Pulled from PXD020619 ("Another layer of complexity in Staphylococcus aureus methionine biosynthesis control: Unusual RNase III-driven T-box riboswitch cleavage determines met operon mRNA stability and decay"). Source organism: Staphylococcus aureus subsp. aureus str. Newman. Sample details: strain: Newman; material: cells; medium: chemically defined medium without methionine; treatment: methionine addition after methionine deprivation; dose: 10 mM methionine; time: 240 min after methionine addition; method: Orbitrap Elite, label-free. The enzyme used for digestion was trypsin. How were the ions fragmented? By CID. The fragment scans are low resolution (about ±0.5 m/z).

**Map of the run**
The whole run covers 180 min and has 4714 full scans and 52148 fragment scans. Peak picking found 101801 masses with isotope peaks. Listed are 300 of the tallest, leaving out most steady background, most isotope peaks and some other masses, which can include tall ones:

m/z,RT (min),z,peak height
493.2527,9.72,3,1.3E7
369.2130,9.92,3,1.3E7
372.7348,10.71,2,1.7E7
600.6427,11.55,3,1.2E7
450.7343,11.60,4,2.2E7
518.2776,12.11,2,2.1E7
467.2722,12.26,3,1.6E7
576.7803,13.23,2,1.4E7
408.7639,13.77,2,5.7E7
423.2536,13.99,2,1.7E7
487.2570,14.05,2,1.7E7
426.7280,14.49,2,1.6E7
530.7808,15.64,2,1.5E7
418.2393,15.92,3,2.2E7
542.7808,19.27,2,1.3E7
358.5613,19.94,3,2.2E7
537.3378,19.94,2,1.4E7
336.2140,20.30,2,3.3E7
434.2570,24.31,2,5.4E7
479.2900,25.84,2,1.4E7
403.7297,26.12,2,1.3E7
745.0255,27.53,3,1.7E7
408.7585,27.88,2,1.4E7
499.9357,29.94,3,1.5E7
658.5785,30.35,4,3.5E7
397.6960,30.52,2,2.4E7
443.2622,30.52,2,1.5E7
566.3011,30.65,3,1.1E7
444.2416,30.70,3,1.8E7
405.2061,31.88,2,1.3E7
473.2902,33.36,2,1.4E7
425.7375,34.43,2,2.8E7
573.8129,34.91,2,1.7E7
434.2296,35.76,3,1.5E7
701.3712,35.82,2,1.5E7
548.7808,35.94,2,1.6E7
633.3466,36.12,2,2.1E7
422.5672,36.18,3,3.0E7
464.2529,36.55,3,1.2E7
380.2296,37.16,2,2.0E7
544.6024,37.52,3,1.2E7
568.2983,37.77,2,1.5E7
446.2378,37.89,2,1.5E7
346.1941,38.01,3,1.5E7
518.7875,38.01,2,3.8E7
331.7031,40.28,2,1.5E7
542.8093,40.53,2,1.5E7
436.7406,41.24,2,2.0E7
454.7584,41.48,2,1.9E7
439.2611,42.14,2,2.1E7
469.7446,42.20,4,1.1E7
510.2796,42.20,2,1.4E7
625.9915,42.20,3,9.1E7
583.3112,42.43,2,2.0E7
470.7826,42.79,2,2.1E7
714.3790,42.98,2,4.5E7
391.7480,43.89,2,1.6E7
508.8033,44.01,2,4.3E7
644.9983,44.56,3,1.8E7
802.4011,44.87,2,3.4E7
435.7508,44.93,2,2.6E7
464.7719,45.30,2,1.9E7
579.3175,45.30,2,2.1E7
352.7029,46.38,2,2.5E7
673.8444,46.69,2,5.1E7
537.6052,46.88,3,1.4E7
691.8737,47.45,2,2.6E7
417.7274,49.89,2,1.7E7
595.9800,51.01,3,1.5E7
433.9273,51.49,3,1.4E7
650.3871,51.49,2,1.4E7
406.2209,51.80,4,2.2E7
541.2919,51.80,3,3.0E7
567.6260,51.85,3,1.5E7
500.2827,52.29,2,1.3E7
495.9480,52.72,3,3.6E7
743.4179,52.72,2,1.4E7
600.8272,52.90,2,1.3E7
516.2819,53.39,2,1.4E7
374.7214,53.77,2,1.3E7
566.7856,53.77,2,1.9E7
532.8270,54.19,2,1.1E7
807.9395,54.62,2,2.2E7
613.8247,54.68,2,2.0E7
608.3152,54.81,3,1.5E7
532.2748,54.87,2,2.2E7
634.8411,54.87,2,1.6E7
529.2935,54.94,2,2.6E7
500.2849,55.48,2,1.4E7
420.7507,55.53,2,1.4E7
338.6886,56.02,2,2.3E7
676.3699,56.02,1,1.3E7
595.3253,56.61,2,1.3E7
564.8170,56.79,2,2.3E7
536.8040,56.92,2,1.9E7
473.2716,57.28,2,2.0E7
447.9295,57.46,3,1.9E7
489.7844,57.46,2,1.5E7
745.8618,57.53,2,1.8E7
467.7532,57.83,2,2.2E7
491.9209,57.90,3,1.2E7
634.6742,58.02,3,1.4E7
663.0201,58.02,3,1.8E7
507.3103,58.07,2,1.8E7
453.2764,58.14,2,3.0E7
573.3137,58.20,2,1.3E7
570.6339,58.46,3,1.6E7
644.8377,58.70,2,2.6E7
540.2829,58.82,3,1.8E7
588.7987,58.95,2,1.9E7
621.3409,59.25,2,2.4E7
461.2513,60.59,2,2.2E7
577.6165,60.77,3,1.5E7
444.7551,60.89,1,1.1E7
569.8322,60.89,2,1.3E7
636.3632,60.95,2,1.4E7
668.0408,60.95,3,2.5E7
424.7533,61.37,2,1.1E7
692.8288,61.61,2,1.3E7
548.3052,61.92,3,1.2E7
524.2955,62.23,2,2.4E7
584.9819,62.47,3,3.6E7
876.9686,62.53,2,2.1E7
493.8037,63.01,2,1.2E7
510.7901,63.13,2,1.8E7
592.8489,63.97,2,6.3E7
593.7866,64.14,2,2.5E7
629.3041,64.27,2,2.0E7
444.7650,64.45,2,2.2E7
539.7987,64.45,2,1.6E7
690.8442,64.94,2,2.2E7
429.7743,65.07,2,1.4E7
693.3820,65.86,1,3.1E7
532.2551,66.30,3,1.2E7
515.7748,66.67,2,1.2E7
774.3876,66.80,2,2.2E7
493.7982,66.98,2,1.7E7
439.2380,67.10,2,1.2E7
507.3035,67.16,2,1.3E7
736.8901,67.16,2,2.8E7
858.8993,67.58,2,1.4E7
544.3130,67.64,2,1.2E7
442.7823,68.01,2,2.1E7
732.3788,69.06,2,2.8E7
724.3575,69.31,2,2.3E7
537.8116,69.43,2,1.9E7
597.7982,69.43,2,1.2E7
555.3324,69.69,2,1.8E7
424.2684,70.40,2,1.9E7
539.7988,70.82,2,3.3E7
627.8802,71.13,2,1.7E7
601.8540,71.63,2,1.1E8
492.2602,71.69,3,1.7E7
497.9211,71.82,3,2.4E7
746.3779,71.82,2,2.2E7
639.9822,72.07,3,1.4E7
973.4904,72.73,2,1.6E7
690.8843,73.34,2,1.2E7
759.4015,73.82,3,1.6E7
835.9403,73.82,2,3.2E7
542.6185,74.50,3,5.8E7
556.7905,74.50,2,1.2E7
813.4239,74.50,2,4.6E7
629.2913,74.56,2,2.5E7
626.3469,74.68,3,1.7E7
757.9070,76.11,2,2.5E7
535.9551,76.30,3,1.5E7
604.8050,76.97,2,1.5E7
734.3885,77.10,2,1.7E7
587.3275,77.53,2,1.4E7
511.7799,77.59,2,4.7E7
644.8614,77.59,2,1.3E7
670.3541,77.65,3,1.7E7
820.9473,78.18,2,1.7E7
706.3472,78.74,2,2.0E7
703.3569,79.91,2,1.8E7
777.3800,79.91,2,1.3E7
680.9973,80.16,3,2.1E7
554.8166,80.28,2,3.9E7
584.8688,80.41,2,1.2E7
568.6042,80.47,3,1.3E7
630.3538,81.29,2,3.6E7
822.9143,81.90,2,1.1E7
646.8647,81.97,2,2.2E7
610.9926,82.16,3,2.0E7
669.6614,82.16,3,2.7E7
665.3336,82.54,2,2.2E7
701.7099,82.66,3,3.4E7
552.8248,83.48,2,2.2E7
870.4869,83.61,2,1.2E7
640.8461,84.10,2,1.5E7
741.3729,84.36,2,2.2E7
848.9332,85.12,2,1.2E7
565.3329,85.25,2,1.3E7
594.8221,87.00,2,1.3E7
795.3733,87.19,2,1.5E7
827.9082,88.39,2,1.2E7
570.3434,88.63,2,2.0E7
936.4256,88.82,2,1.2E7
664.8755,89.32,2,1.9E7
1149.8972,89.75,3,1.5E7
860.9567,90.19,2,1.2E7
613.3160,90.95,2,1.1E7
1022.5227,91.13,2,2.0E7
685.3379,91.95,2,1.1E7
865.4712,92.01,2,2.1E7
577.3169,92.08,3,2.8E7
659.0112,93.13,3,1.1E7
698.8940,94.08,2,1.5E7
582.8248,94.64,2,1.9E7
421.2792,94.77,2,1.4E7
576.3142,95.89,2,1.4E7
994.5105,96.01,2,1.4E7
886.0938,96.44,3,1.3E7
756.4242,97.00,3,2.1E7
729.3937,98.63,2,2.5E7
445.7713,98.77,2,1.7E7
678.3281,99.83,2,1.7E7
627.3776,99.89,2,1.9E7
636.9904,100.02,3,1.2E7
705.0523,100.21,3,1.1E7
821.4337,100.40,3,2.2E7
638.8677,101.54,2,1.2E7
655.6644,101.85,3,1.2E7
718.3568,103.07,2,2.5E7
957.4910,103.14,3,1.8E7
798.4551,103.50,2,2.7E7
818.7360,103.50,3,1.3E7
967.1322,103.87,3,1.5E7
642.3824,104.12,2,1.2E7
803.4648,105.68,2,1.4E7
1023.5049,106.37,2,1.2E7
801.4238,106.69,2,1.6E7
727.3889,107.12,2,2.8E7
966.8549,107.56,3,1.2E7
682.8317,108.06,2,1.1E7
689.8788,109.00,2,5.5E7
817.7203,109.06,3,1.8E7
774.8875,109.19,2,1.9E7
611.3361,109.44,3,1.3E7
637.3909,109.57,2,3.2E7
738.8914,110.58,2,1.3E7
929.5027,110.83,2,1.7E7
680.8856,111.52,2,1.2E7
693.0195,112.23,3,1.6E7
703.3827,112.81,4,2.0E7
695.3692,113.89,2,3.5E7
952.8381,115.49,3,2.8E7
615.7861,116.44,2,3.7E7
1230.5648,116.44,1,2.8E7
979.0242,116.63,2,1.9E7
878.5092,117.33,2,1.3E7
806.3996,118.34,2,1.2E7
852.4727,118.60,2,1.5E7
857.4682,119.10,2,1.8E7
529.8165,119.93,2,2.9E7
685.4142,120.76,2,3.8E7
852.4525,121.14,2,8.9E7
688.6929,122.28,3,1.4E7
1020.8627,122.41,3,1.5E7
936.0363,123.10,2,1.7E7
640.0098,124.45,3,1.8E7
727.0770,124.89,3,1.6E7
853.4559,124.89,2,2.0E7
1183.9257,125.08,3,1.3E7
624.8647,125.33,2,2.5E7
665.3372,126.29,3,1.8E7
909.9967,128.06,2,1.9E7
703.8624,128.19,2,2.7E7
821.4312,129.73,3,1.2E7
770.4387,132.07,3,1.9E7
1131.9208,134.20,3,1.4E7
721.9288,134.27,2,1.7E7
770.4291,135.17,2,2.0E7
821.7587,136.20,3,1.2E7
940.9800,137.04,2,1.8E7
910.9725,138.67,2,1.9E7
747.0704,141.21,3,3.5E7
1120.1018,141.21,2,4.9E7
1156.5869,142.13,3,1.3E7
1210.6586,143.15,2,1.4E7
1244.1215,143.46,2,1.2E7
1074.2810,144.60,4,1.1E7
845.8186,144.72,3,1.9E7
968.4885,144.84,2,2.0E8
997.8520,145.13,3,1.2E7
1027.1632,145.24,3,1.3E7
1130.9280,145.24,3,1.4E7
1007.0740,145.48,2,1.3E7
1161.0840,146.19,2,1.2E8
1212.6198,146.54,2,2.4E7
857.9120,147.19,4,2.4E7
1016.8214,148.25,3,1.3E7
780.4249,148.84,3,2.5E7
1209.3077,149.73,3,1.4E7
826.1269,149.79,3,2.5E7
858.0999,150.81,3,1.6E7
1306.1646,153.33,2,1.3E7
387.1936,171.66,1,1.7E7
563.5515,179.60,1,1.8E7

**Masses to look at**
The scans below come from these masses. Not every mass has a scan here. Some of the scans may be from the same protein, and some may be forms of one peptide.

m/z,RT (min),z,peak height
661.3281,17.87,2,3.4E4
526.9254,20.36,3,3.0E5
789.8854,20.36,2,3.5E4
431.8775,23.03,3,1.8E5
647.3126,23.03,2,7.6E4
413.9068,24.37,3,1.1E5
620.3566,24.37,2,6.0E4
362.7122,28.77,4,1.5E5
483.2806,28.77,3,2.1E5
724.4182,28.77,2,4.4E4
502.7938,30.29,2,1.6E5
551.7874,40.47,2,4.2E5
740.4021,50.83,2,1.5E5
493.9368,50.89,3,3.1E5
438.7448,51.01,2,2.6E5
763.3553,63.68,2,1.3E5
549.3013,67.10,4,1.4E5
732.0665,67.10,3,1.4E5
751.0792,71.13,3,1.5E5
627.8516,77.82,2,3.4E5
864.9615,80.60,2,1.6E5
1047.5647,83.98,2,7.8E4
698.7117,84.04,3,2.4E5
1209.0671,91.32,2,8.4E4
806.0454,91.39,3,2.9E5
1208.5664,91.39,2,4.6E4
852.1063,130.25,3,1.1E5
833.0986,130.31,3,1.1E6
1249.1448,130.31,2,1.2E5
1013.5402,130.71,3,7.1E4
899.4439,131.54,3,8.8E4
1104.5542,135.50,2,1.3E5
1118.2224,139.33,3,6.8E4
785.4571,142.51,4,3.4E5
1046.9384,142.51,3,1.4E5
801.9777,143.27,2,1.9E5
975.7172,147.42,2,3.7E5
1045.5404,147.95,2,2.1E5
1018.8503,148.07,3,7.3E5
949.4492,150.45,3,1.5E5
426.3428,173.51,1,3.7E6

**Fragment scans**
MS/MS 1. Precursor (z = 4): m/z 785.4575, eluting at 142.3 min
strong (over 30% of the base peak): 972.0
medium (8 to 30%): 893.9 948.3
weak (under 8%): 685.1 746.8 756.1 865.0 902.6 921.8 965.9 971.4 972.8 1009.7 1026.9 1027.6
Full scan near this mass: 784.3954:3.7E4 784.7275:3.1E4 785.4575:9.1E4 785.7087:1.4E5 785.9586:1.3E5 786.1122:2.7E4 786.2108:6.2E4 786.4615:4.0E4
Peak identities:
1026.9  y19++
972.0  y27+++
893.9  y25+++ or b25-H2O+++
948.3  y26+++ or b18-H2O++
Matches: {"LLAYSQLLGKPITTELTAEALKDIIQAPK": "90%"}
Protein: Chromosomal replication initiator protein DnaA (dnaA, A6QD41)

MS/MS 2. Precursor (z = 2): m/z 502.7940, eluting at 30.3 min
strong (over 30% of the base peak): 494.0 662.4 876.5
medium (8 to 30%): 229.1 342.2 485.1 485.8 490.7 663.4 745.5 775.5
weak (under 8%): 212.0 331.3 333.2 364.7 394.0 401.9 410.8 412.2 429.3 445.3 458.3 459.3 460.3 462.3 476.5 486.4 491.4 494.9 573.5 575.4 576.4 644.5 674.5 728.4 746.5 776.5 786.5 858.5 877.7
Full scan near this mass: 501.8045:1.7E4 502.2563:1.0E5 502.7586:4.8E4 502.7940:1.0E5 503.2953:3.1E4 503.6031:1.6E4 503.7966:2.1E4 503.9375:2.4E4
Peak identities:
331.3  y3
573.5  y5
644.5  y6
745.5  y7
876.5  y8
674.5  b6
728.4  y7-NH3
333.2  a3
494.0  precursor-H2O++
746.5  y7 isotope
877.7  y8 isotope
Matches: {"KMTALELAK": "99%"}
Protein: DeoR family regulatory protein (NWMN_2213, A0A0H3KA23)

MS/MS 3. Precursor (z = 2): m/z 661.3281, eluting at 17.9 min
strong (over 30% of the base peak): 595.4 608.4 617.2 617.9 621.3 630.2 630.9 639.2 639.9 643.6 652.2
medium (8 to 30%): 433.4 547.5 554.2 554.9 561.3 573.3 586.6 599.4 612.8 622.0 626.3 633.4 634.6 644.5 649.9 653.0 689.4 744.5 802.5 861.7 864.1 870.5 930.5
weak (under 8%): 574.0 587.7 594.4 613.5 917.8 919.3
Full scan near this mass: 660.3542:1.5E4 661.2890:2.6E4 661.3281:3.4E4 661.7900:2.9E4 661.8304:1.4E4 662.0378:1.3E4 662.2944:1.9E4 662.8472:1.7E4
Peak identities:
433.4  y4
561.3  y5
689.4  y6
802.5  y7
930.5  y8
547.5  y9++
633.4  b6
652.2  precursor-H2O++
Matches: {"NGGYQIQQAQSK": "90%"}
Protein: DeoR family regulatory protein (NWMN_2213, A0A0H3KA23)

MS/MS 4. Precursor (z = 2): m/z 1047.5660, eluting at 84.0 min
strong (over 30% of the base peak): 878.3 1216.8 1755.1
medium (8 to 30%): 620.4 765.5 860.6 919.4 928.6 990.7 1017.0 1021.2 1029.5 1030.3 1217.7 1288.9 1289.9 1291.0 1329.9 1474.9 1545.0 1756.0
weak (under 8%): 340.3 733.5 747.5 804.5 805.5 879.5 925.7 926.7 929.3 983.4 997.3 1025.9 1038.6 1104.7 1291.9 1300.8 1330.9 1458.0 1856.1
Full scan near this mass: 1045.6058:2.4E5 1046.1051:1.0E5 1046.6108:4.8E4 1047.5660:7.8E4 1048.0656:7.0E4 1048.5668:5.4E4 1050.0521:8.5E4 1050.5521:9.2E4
Peak identities:
620.4  y6
733.5  y7
990.7  y10
1216.8  y12
1329.9  y13
1545.0  y15
1755.1  y17
878.3  y17++
1856.1  y18
928.6  y18++
997.3  y19++
340.3  b3
765.5  b7
1104.7  b10
1474.9  b14
747.5  b7-H2O
860.6  b8-H2O
1038.6  precursor-H2O++
1217.7  y12 isotope
1330.9  y13 isotope
1756.0  y17 isotope
Matches: {"THTPLSQLPEGSIIGTSSLR": "99%"}
Protein: Porphobilinogen deaminase (hemC, A6QHK4)

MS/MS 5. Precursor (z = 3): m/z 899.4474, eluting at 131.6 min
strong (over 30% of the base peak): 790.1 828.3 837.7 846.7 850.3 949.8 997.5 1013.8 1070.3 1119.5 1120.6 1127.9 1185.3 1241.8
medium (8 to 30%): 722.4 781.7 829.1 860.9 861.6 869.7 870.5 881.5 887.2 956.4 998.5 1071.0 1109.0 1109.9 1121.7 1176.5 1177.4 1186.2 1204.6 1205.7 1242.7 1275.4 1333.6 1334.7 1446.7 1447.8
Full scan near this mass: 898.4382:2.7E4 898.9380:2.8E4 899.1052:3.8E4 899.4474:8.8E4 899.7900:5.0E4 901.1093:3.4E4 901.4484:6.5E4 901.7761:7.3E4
Peak identities:
949.8  y16++
1013.8  y17++
1071.0  y18++
861.6  y22+++
869.7  b9
997.5  b10
1109.0  b20++
850.3  b16++ or y14++
1127.9  y19++ or y9
Matches: {"GGVIDDIKAQWGTLDEFKNEFAN[+0.9840]K": "65%", "GGVIDDIKAQWGTLDEFKN[+0.9840]EFANK": "20%", "GGVIDDIKAQ[+0.9840]WGTLDEFKNEFANK": "10%"}
The doubt is over which residue is modified.
Protein: Superoxide dismutase [Mn/Fe] 2 (sodM, P66830)

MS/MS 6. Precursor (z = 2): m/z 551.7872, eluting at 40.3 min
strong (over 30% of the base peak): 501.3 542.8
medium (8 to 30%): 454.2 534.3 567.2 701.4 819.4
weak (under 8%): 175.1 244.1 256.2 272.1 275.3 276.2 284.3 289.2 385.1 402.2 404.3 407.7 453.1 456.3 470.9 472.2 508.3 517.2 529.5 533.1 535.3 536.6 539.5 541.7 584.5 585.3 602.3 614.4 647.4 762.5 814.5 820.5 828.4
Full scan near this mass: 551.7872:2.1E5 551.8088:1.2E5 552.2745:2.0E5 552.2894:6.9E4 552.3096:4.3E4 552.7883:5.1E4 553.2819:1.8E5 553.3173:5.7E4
Peak identities:
501.3  y4
614.4  y5
701.4  y6
814.5  y7
602.3  b5
272.1  b2-NH3
385.1  b3-NH3
472.2  b4-NH3
542.8  precursor-H2O++
Matches: {"QC[+57.0215]LSLPQTR": "99%"}
Protein: DeoR family regulatory protein (NWMN_2213, A0A0H3KA23)

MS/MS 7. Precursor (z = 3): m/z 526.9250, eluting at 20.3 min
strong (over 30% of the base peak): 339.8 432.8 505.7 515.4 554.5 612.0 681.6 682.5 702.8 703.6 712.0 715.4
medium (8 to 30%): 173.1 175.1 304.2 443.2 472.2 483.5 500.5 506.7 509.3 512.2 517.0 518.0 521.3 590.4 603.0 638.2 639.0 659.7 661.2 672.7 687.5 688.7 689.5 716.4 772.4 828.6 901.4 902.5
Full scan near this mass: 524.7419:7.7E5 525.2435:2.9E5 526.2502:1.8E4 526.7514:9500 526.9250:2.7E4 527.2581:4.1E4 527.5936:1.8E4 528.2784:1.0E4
Peak identities:
175.1  y1
304.2  y2
339.8  y5++
432.8  y7++
554.5  y9++
612.0  y10++
472.2  b4
715.4  b6
772.4  b7
901.4  b8
638.2  b11++
702.8  b12++
443.2  y3-NH3
603.0  y10-H2O++
173.1  a2
521.3  precursor-H2O+++
716.4  b6 isotope
902.5  b8 isotope
Matches: {"SIRDNEGEAFRER": "99%"}
Protein: Chromosomal replication initiator protein DnaA (dnaA, A6QD41)

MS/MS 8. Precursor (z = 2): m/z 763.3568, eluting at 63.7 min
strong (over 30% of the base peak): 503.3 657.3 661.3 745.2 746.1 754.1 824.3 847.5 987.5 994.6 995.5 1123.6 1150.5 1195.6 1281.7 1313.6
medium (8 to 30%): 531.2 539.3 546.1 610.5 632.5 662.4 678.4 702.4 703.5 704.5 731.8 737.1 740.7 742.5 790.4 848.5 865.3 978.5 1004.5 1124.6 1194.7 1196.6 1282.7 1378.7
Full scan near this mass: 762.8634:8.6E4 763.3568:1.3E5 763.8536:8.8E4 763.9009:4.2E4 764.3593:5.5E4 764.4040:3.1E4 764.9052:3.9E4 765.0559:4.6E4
Peak identities:
661.3  y6
824.3  y7
987.5  y8
1150.5  y9
1313.6  y10
657.3  y10++
539.3  b4
702.4  b5
847.5  b6-H2O
754.1  precursor-H2O++
662.4  y6 isotope
848.5  b6-H2O isotope
Matches: {"VIYYYYDEAGNR": "90%"}
Protein: Phage protein (CNH36_05710, A0A2W2Z312)

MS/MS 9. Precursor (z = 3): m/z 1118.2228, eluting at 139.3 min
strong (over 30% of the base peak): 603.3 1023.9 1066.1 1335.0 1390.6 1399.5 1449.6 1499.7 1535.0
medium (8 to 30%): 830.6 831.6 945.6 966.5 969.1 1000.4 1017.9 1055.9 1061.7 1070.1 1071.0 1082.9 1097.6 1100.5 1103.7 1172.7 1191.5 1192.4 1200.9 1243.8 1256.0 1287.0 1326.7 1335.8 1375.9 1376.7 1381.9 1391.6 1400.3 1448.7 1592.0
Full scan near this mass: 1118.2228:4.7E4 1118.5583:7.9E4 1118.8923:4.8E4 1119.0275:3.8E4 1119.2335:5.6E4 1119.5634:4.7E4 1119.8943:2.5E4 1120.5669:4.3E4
Peak identities:
603.3  y5
830.6  y7
945.6  y8
1172.7  y10
1243.8  y11
1070.1  y19++
1191.5  y21++
1256.0  y22++
1335.0  y24++
1399.5  y25++
1448.7  y26++
966.5  y26+++
1499.7  y27++
1535.0  y28++
1023.9  y28+++
1592.0  y29++
1375.9  b25++
1055.9  b19++ or y29-H2O+++
Matches: {"[+57.0215]-LNATVEGTELEHQSLADMIANLDKVPEAMR": "25%"}
Protein: Superoxide dismutase [Mn/Fe] 2 (sodM, P66830), if the peptide is right

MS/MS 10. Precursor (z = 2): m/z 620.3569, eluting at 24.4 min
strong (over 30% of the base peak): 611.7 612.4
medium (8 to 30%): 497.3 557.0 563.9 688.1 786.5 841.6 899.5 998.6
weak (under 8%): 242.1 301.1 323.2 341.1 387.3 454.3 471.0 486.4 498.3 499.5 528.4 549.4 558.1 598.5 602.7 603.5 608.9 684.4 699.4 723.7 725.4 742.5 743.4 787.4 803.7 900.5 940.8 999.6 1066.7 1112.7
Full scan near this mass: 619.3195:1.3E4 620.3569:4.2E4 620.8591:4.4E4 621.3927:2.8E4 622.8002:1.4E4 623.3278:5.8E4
Peak identities:
497.3  y4
612.4  y5
699.4  y6
786.5  y7
998.6  y9
242.1  b2
454.3  b4
743.4  b7
725.4  b7-H2O
899.5  y8 or b8
611.7  precursor-H2O++
498.3  y4 isotope
787.4  y7 isotope
999.6  y9 isotope
Matches: {"QIVISSDRPPK": "99%"}
Protein: Chromosomal replication initiator protein DnaA (dnaA, A6QD41)

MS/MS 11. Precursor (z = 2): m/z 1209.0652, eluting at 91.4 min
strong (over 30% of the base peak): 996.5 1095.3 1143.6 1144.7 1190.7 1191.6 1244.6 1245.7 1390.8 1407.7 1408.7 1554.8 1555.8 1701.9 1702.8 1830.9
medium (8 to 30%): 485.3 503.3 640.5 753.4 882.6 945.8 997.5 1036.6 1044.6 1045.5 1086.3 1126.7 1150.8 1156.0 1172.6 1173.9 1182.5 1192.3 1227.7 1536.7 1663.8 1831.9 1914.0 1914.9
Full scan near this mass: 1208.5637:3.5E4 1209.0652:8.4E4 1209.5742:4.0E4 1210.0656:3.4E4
Peak identities:
503.3  y4
640.5  y5
753.4  y6
882.6  y7
996.5  y8
1143.6  y9
1244.6  y10
1407.7  y11
1554.8  y12
1701.9  y13
1830.9  y14
1044.6  y16++
1095.3  y17++
1172.6  b9
1663.8  b13
1914.0  b15
485.3  y4-H2O
1227.7  y10-NH3
1536.7  y12-H2O
1086.3  y17-H2O++
1126.7  b18-H2O++ or y9-NH3
997.5  y8 isotope
1144.7  y9 isotope
1245.7  y10 isotope
1408.7  y11 isotope
1555.8  y12 isotope
1702.8  y13 isotope
1831.9  y14 isotope
1914.9  b15 isotope
Matches: {"VQTQEEFFYTFNELHQNNK as its M+1 isotope": "99%"}
Protein: Chromosomal replication initiator protein DnaA (dnaA, A6QD41)

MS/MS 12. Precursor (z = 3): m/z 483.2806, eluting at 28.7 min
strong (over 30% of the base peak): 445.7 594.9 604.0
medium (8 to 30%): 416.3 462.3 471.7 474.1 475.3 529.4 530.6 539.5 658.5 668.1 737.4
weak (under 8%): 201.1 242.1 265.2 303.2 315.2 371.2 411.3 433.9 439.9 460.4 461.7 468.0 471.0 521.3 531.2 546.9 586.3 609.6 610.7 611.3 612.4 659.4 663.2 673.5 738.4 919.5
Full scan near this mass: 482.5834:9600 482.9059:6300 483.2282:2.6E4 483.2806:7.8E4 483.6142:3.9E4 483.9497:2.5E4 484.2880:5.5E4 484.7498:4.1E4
Peak identities:
303.2  y2
416.3  y3
529.4  y4
265.2  y4++
658.5  y5
411.3  y6++
475.3  y8++
539.5  y9++
604.0  y10++
668.1  y11++
445.7  y11+++
242.1  b2
371.2  b3
919.5  b8
460.4  b8++
594.9  y10-H2O++
530.6  y9-H2O++ or y9-NH3++
659.4  y5 isotope
Matches: {"LKEQGAYEIIKR": "99%"}
Protein: Porphobilinogen deaminase (hemC, A6QHK4)

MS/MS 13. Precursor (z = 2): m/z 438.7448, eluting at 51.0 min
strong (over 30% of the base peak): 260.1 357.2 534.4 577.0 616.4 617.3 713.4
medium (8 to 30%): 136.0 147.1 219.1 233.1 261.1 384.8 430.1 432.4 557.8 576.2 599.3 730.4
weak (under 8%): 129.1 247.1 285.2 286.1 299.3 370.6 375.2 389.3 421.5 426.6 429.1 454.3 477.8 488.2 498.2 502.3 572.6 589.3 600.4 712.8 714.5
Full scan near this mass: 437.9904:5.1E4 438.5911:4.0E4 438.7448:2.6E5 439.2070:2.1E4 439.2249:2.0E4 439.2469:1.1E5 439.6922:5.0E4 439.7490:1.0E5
Peak identities:
147.1  y1
260.1  y2
389.3  y3
502.3  y4
616.4  y5
713.4  y6
261.1  b2
375.2  b3
488.2  b4
730.4  b6
129.1  y1-H2O
233.1  a2
589.3  a5
357.2  y6++ or b3-H2O
599.3  b5-H2O or y5-NH3
714.5  y6 isotope
Matches: {"YPNLEIK": "99%"}
Protein: Porphobilinogen deaminase (hemC, A6QHK4)

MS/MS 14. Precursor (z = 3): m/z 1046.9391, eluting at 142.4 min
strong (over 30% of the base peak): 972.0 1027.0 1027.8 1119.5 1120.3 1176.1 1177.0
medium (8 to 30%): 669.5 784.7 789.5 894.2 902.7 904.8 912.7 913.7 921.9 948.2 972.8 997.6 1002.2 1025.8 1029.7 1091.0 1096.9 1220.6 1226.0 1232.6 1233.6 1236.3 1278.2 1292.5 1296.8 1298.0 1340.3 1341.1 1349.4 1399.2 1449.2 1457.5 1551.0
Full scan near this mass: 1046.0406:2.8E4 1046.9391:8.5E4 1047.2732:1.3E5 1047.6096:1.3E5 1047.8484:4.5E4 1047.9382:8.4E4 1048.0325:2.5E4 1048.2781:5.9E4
Peak identities:
669.5  y6
784.7  y7
912.7  y8
1025.8  y9
1096.9  y10
1226.0  y11
921.9  y17++
1027.0  y19++
1091.0  y20++
1119.5  y21++
1176.1  y22++
1232.6  y23++
948.2  y26+++
972.0  y27+++
789.5  b7
902.7  b8
1292.5  b24++
913.7  y8 isotope
Matches: {"LLAYSQLLGKPITTELTAEALKDIIQAPK": "99%"}
Protein: Chromosomal replication initiator protein DnaA (dnaA, A6QD41)

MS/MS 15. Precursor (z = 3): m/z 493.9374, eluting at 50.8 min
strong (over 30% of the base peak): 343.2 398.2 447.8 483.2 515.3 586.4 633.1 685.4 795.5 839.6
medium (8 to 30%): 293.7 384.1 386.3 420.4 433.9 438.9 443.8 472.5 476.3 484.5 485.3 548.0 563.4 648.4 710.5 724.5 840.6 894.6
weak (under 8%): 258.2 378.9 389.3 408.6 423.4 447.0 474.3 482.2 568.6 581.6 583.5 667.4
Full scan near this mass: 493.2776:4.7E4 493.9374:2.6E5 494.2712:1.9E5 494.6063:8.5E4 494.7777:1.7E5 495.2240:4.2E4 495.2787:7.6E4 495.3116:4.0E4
Peak identities:
386.3  y4
515.3  y5
258.2  y5++
586.4  y6
293.7  y6++
685.4  y7
343.2  y7++
378.9  y8++
724.5  b7
795.5  b8
398.2  b8++
894.6  b9
447.8  b9++
483.2  b10++
548.0  b11++
583.5  b12++
389.3  b8-H2O++
438.9  b9-H2O++
474.3  b10-H2O++
Matches: {"FPHAASLAVAEAPAK": "99%"}
Protein: Chromosomal replication initiator protein DnaA (dnaA, A6QD41)

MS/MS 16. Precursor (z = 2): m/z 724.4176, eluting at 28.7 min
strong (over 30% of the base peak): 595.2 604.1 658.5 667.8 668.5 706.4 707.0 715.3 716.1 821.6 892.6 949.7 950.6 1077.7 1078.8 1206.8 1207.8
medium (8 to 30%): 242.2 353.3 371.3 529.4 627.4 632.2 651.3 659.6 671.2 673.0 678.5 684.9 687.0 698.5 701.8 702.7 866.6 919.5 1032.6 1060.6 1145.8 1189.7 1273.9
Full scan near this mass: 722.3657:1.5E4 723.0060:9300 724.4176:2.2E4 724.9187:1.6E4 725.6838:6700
The same neutral mass as scan 12, in a different charge state and at about the same time. Shared peaks include that scan's b2, b3, b8, y4, y5 and y10++.
Peak identities:
529.4  y4
658.5  y5
821.6  y6
892.6  y7
949.7  y8
1077.7  y9
1206.8  y10
604.1  y10++
242.2  b2
371.3  b3
627.4  b6
919.5  b8
1032.6  b9
1145.8  b10
1273.9  b11
1189.7  y10-NH3
353.3  b3-H2O
715.3  precursor-H2O++
950.6  y8 isotope
1078.8  y9 isotope
1207.8  y10 isotope
Matches: {"LKEQGAYEIIKR": "99%"}
Protein: Porphobilinogen deaminase (hemC, A6QHK4)

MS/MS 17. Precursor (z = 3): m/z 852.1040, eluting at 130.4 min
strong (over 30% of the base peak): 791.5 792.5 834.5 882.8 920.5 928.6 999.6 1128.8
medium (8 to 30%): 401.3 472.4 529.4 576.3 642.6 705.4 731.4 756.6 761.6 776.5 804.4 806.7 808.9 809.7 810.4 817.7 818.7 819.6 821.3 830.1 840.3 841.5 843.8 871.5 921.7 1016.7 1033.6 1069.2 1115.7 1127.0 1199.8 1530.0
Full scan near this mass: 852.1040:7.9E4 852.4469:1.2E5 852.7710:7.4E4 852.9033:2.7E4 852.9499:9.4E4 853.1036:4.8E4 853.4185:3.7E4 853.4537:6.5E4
Peak identities:
791.5  y6
920.5  y7
1033.6  y8
761.6  b13++
882.8  b15++
1069.2  b18++
1127.0  b19++
401.3  y3-NH3
1016.7  y8-NH3
808.9  y13++ or b14-H2O++
792.5  y6 isotope
921.7  y7 isotope
Matches: {"[+57.0215]-AFKLPNLPYAYDALEPYIDQR": "30%", "AFK[+57.0215]LPNLPYAYDALEPYIDQR": "5%"}
The doubt is over which residue is modified.
Protein: Superoxide dismutase [Mn/Fe] 2 (sodM, P66830), if the peptide is right

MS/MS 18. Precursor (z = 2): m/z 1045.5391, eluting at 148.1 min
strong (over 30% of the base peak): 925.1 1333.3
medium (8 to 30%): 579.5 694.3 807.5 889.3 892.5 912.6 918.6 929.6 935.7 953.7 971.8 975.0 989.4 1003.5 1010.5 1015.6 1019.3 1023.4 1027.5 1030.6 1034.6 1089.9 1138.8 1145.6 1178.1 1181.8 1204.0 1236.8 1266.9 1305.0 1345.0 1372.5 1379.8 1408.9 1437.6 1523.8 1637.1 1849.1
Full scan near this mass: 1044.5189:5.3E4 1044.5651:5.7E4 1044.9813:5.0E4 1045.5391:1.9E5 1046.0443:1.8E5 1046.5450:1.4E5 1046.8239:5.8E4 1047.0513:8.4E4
Peak identities:
579.5  y5
807.5  y7
935.7  y8
1034.6  y9
1181.8  y10
1408.9  y12
1523.8  y13
1637.1  y14
1849.1  y16
925.1  y16++
918.6  y8-NH3
892.5  b8-NH3
1266.9  b11-NH3
1379.8  b12-NH3
Matches: {"QIPDLDNLFVQIDGVEFK": "90%"}
Protein: Phage protein (CNH36_05710, A0A2W2Z312)

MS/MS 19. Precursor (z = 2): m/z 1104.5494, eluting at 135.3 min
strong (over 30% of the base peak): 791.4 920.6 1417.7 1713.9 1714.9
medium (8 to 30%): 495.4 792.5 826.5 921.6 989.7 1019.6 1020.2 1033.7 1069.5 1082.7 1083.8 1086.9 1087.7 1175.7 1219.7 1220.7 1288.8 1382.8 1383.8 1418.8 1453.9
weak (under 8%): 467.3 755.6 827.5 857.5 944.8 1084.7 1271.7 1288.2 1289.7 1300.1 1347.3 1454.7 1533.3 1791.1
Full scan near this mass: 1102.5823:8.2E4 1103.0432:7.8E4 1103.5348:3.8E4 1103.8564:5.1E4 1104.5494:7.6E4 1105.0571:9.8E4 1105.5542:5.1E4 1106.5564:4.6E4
Peak identities:
791.4  y6
920.6  y7
1033.7  y8
1219.7  y10
1382.8  y11
1453.9  y12
1713.9  y14
857.5  y14++
1019.6  y17++
495.4  b4
755.6  b6
826.5  b7
989.7  b8
1175.7  b10
1288.8  b11
1417.7  b12
1791.1  b15
1271.7  b11-NH3
467.3  a4
1086.9  y9-H2O or b9-H2O
792.5  y6 isotope
921.6  y7 isotope
1220.7  y10 isotope
1289.7  b11 isotope
1383.8  y11 isotope
1418.8  b12 isotope
1454.7  y12 isotope
1714.9  y14 isotope
Matches: {"[+57.0215]-LPNLPYAYDALEPYIDQR": "90%"}
Protein: Superoxide dismutase [Mn/Fe] 2 (sodM, P66830)

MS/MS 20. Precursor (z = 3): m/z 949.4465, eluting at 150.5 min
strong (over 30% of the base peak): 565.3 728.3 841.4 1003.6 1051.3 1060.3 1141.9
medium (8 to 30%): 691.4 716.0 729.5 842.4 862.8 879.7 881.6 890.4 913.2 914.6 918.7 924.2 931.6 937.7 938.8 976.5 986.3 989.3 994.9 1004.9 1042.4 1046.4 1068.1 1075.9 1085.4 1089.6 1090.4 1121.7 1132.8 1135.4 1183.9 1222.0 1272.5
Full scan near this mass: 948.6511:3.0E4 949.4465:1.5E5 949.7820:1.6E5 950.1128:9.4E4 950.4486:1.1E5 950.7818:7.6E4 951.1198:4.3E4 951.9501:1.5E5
Peak identities:
565.3  y4
728.3  y5
841.4  y6
879.7  y14++
976.5  b8
1089.6  b9
716.0  b12++
890.4  b15++
1003.6  b17++
1060.3  b18++
1141.9  b19++
1272.5  b21++
881.6  b15-H2O++
729.5  y5 isotope
842.4  y6 isotope
1090.4  b9 isotope
Matches: {"FDDTQHMTLPMLFSDILIYC[+57.0215]TER": "90%"}
Protein: DeoR family regulatory protein (NWMN_2213, A0A0H3KA23)

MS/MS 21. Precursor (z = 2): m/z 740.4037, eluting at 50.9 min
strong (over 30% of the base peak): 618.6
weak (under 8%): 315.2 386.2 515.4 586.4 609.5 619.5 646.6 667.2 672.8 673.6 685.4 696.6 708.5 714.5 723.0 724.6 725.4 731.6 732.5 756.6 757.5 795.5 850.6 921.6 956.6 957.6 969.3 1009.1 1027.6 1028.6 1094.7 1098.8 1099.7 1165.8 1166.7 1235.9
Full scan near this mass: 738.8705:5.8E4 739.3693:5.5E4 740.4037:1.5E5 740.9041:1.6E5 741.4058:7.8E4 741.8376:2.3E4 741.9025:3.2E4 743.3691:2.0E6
Same neutral mass as scan 15, in a different charge state and at about the same time. Recurring here: scan 15's b8, y4 and y5.
Peak identities:
386.2  y4
515.4  y5
756.6  y8
956.6  y10
1027.6  y11
1098.8  y12
618.6  y13++
667.2  y14++
795.5  b8
1094.7  b11
609.5  y13-H2O++
731.6  precursor-H2O++
757.5  y8 isotope
957.6  y10 isotope
1028.6  y11 isotope
1099.7  y12 isotope
Matches: {"FPHAASLAVAEAPAK": "99%"}
Protein: Chromosomal replication initiator protein DnaA (dnaA, A6QD41)

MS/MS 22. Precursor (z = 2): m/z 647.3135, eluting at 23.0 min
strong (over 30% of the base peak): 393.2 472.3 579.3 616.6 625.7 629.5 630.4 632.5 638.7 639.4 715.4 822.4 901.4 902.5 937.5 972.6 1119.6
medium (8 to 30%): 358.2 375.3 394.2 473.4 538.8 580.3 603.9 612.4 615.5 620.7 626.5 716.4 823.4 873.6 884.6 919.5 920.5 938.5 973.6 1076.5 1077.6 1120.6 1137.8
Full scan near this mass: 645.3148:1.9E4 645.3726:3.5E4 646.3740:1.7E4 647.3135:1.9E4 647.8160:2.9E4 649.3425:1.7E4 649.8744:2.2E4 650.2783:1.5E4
Against scan 7, this peptide measures about 285.14 Da lighter. Shared peaks include that scan's b4, b6 and b8.
Peak identities:
393.2  y3
579.3  y5
822.4  y7
937.5  y8
603.9  y10++
472.3  b4
715.4  b6
358.2  b6++
901.4  b8
972.6  b9
1119.6  b10
375.3  y3-H2O
919.5  y8-H2O
1076.5  y9-NH3
638.7  precursor-H2O++
394.2  y3 isotope
473.4  b4 isotope
580.3  y5 isotope
716.4  b6 isotope
823.4  y7 isotope
902.5  b8 isotope
938.5  y8 isotope
973.6  b9 isotope
1077.6  y9-NH3 isotope
1120.6  b10 isotope
Matches: {"SIRDNEGEAFR": "99%"}
Protein: Chromosomal replication initiator protein DnaA (dnaA, A6QD41)

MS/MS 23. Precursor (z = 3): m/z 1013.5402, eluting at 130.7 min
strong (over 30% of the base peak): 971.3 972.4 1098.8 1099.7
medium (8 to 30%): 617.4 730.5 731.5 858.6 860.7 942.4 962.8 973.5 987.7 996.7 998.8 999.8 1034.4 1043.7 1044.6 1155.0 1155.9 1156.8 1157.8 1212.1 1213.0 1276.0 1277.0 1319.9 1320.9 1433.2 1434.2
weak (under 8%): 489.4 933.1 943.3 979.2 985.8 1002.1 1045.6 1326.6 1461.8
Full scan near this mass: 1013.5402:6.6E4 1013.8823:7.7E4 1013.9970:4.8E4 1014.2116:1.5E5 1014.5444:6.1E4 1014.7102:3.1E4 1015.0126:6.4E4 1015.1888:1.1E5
Peak identities:
489.4  y4
617.4  y5
730.5  y6
858.6  y7
1043.7  y9
1156.8  y10
1319.9  y11
971.3  y17++
985.8  b8
1098.8  b9
860.7  b15++
942.4  b16++
998.8  b17++
1034.4  b18++
1212.1  b21++
1276.0  b22++
1433.2  b25++
933.1  b16-H2O++
1044.6  y9 isotope
1099.7  b9 isotope
1157.8  y10 isotope
1320.9  y11 isotope
Matches: {"KIEEEKLDIPPEALNYIANQIQSNIR": "90%"}
Protein: Chromosomal replication initiator protein DnaA (dnaA, A6QD41)

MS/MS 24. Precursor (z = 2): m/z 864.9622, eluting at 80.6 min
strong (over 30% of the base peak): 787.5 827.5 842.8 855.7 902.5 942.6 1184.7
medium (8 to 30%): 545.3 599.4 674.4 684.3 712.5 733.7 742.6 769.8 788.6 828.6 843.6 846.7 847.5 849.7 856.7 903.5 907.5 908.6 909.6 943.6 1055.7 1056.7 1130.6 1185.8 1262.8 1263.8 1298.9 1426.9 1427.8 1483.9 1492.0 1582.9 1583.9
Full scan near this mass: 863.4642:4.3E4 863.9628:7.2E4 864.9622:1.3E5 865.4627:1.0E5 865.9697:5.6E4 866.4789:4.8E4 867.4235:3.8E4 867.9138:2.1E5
Peak identities:
545.3  y5
674.4  y6
787.5  y7
902.5  y8
1130.6  y10
599.4  b5
712.5  b6
827.5  b7
942.6  b8
1055.7  b9
1184.7  b10
1298.9  b11
1426.9  b12
1483.9  b13
742.6  b13++
1582.9  b14
855.7  precursor-H2O++
788.6  y7 isotope
828.6  b7 isotope
903.5  y8 isotope
943.6  b8 isotope
1056.7  b9 isotope
1185.8  b10 isotope
1427.8  b12 isotope
1583.9  b14 isotope
Matches: {"TILRDIDDLENQGVK": "99%"}
Protein: DeoR family regulatory protein (NWMN_2213, A0A0H3KA23)

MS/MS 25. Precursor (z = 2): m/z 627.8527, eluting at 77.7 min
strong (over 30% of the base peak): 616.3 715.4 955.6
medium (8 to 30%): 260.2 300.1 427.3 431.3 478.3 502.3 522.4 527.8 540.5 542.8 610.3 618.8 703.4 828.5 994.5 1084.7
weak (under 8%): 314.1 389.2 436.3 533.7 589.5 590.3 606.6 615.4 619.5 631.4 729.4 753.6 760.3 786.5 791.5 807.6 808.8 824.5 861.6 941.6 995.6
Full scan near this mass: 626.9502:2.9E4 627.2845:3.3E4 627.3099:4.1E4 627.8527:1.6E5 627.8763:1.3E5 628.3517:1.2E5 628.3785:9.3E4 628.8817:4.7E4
Peak identities:
260.2  y2
389.2  y3
502.3  y4
631.4  y5
955.6  y8
478.3  y8++
1084.7  y9
542.8  y9++
300.1  b3
618.8  precursor-H2O++
Matches: {"AVEPNLEIEIK": "90%"}
Protein: Porphobilinogen deaminase (hemC, A6QHK4)

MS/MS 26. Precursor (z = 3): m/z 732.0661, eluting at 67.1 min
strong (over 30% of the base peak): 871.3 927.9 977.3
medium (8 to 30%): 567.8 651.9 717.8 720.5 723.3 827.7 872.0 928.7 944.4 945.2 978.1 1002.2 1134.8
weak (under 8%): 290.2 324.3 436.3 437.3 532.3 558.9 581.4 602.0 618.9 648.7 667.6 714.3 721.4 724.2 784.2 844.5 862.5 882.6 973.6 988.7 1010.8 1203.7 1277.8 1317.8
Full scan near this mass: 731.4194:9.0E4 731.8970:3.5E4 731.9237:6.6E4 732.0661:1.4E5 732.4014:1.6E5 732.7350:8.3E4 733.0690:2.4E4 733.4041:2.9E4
Peak identities:
290.2  y2
532.3  y4
844.5  y7
973.6  y8
648.7  y11++
784.2  y13++
827.7  y14++
871.3  y15++
927.9  y16++
618.9  y16+++
977.3  y17++
651.9  y17+++
1010.8  b18++
714.3  y6-NH3
324.3  b3-NH3
436.3  b4-H2O
437.3  b4-NH3
882.6  b8-NH3
1203.7  b11-H2O
723.3  b13-H2O++
717.8  y12-H2O++ or y12-NH3++
944.4  b17-H2O++ or b17-NH3++
Matches: {"QIVISSDRPPKEIAQLEDR": "99%"}
Protein: Chromosomal replication initiator protein DnaA (dnaA, A6QD41)

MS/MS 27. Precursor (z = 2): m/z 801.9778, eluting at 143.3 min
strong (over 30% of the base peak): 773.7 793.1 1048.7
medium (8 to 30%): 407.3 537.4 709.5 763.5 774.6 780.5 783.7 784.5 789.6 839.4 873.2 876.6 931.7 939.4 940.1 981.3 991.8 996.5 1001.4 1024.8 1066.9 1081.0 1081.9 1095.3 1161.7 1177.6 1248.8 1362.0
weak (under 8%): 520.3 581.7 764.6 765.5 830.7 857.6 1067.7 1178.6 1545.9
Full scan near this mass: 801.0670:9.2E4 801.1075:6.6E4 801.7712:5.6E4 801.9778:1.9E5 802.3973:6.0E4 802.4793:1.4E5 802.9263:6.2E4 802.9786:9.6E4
Peak identities:
763.5  y6
876.6  y7
991.8  y8
1048.7  y9
1161.7  y10
581.7  y10++
1248.8  y11
1362.0  y12
1067.7  b10
537.4  b5-H2O
709.5  b7-H2O
793.1  precursor-H2O++
Matches: {"QLLSIGDLNLYLLK": "99%"}
Protein: Phage protein (CNH36_05710, A0A2W2Z312)

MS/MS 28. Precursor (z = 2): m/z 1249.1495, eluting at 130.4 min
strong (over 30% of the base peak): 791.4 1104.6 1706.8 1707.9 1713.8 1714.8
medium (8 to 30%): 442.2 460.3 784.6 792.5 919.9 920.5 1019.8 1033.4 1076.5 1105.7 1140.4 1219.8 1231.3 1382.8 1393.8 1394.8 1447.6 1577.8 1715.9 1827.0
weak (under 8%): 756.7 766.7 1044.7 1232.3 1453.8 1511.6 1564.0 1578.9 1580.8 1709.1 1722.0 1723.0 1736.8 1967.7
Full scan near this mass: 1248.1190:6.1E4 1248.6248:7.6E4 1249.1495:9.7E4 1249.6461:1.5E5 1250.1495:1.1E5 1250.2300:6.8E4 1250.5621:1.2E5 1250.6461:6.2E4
Against scan 19, the neutral mass is about 289.20 Da heavier. The peaks in common include scan 19's y6, y7, y8, y10, y11, y12, y14 and y17++. Shifted by that mass: scan 19's b4 to 784.6 (b7 here), b6 to 1044.7 (b9 here), b11 to 1577.8 (b14 here), b12 to 1706.8 (b15 here).
Peak identities:
791.4  y6
920.5  y7
1033.4  y8
1104.6  y9
1219.8  y10
1382.8  y11
1453.8  y12
1713.8  y14
1827.0  y15
1019.8  y17++
1076.5  y18++
1140.4  y19++
460.3  b4
784.6  b7
1044.7  b9
1393.8  b12
1577.8  b14
1706.8  b15
442.2  b4-H2O
766.7  b7-H2O
1447.6  b13-NH3
756.7  a7
792.5  y6 isotope
1105.7  y9 isotope
1394.8  b12 isotope
1578.9  b14 isotope
1707.9  b15 isotope
1714.8  y14 isotope
Matches: {"AFKLPNLPYAYDALEPYIDQR": "90%"}
Protein: Superoxide dismutase [Mn/Fe] 2 (sodM, P66830)

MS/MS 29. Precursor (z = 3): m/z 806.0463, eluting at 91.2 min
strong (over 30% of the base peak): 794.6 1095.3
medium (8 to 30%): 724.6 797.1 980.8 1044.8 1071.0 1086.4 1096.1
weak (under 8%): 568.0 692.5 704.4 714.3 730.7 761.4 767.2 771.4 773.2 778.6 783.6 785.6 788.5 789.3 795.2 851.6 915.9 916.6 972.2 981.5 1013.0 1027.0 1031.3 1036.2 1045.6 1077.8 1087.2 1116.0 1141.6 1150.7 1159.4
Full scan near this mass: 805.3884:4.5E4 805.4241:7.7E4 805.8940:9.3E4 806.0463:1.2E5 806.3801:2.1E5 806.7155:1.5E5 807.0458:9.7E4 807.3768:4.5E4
Peak identities:
704.4  y11++
851.6  y13++
915.9  y14++
980.8  y15++
1044.8  y16++
1095.3  y17++
724.6  y17-H2O+++
1086.4  y17-H2O++ or y17-NH3++
Matches: {"VQTQEEFFYTFNELHQNNK": "90%"}
Protein: Chromosomal replication initiator protein DnaA (dnaA, A6QD41)

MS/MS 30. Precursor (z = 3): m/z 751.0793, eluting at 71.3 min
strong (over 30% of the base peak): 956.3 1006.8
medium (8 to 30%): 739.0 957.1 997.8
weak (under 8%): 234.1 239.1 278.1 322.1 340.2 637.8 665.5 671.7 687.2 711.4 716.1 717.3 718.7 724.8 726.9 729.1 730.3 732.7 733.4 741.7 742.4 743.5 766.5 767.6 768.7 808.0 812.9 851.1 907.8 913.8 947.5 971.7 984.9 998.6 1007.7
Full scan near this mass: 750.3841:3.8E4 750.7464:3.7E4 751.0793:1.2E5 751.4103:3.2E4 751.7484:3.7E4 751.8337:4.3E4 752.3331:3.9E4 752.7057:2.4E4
Peak identities:
956.3  y18++
1006.8  y19++
239.1  b2
340.2  b3
997.8  y19-H2O++
322.1  b3-H2O
Matches: {"THTPLSELPEGSIIGTSSLRR": "80%", "THTPLSQLPEGSIIGTSSLRR as its M+1 isotope": "10%"}
Another sequence also explains some of the peaks.

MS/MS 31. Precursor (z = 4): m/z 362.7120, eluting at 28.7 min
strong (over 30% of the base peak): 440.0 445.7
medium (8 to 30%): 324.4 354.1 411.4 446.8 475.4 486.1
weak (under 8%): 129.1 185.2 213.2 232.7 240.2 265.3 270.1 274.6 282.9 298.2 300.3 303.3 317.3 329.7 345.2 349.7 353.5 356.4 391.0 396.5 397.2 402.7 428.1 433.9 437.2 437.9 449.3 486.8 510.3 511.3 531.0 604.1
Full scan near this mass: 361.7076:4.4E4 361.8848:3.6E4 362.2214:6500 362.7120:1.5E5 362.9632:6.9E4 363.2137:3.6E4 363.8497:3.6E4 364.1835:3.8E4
The same neutral mass as scan 12, at another charge and at about the same time. Recurring here: that scan's y6++, y8++ and y11+++.
Peak identities:
411.4  y6++
475.4  y8++
445.7  y11+++
354.1  b3-NH3 or y9-H2O+++
Matches: {"LKEQGAYEIIKR": "99%"}
Protein: Porphobilinogen deaminase (hemC, A6QHK4)

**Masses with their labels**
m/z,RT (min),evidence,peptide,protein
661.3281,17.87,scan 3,NGGYQIQQAQSK,DeoR family regulatory protein (A0A0H3KA23)
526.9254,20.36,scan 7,SIRDNEGEAFRER,dnaA
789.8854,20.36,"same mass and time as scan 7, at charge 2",SIRDNEGEAFRER,dnaA
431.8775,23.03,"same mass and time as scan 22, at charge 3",SIRDNEGEAFR,dnaA
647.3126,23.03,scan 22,SIRDNEGEAFR,dnaA
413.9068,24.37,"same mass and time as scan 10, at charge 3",QIVISSDRPPK,dnaA
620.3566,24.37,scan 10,QIVISSDRPPK,dnaA
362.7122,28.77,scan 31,LKEQGAYEIIKR,hemC
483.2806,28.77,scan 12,LKEQGAYEIIKR,hemC
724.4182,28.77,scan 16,LKEQGAYEIIKR,hemC
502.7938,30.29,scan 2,KMTALELAK,DeoR family regulatory protein (A0A0H3KA23)
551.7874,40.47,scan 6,QC[+57.0215]LSLPQTR,DeoR family regulatory protein (A0A0H3KA23)
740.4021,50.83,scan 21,FPHAASLAVAEAPAK,dnaA
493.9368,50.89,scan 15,FPHAASLAVAEAPAK,dnaA
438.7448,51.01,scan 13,YPNLEIK,hemC
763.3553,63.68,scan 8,VIYYYYDEAGNR,Phage protein (A0A2W2Z312)
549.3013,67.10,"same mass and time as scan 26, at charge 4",QIVISSDRPPKEIAQLEDR,dnaA
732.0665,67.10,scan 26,QIVISSDRPPKEIAQLEDR,dnaA
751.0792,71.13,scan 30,THTPLSELPEGSIIGTSSLRR (uncertain),-
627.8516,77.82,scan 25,AVEPNLEIEIK,hemC
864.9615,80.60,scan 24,TILRDIDDLENQGVK,DeoR family regulatory protein (A0A0H3KA23)
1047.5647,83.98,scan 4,THTPLSQLPEGSIIGTSSLR,hemC
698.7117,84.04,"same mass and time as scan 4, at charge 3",THTPLSQLPEGSIIGTSSLR,hemC
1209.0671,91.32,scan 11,VQTQEEFFYTFNELHQNNK as its M+1 isotope,dnaA
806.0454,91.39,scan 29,VQTQEEFFYTFNELHQNNK,dnaA
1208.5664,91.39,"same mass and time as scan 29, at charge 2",VQTQEEFFYTFNELHQNNK,dnaA
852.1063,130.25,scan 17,[+57.0215]-AFKLPNLPYAYDALEPYIDQR (only a guess),"sodM, if the peptide is right"
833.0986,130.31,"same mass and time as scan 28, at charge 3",AFKLPNLPYAYDALEPYIDQR,sodM
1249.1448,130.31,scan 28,AFKLPNLPYAYDALEPYIDQR,sodM
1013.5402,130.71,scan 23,KIEEEKLDIPPEALNYIANQIQSNIR,dnaA
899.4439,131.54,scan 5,GGVIDDIKAQWGTLDEFKNEFAN[+0.9840]K (site uncertain),sodM
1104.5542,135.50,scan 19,[+57.0215]-LPNLPYAYDALEPYIDQR,sodM
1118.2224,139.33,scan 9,[+57.0215]-LNATVEGTELEHQSLADMIANLDKVPEAMR (only a guess),"sodM, if the peptide is right"
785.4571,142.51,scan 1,LLAYSQLLGKPITTELTAEALKDIIQAPK,dnaA
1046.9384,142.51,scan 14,LLAYSQLLGKPITTELTAEALKDIIQAPK,dnaA
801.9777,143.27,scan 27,QLLSIGDLNLYLLK,Phage protein (A0A2W2Z312)
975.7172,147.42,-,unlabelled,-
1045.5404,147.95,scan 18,QIPDLDNLFVQIDGVEFK,Phage protein (A0A2W2Z312)
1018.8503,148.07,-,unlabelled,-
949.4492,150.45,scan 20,FDDTQHMTLPMLFSDILIYC[+57.0215]TER,DeoR family regulatory protein (A0A0H3KA23)
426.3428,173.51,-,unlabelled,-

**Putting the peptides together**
- Scans 1, 7, 10, 11, 14, 15, 21, 22, 23, 26 and 29: 8 peptides of Chromosomal replication initiator protein DnaA (dnaA, A6QD41). These scans cover residues 133-147, 197-209, 228-265, 293-318 and 327-355 of its 453 residues.
- Scans 2, 3, 6, 20 and 24: 5 peptides of DeoR family regulatory protein (NWMN_2213, A0A0H3KA23). These scans cover residues 19-27, 35-49, 57-68, 106-114 and 128-150 of its 230 residues.
- Scans 4, 12, 13, 16, 25 and 31: 4 peptides of Porphobilinogen deaminase (hemC, A6QHK4). These scans cover residues 27-37, 110-129, 138-144 and 292-303 of its 308 residues.
- Scans 5, 19 and 28: 3 peptides of Superoxide dismutase [Mn/Fe] 2 (sodM, P66830). These scans cover residues 2-22 and 96-119 of its 199 residues. Scans 9 and 17 may belong here too.
- Scans 8, 18 and 27: 3 peptides of Phage protein (CNH36_05710, A0A2W2Z312). These scans cover residues 8-33 and 45-62 of its 64 residues.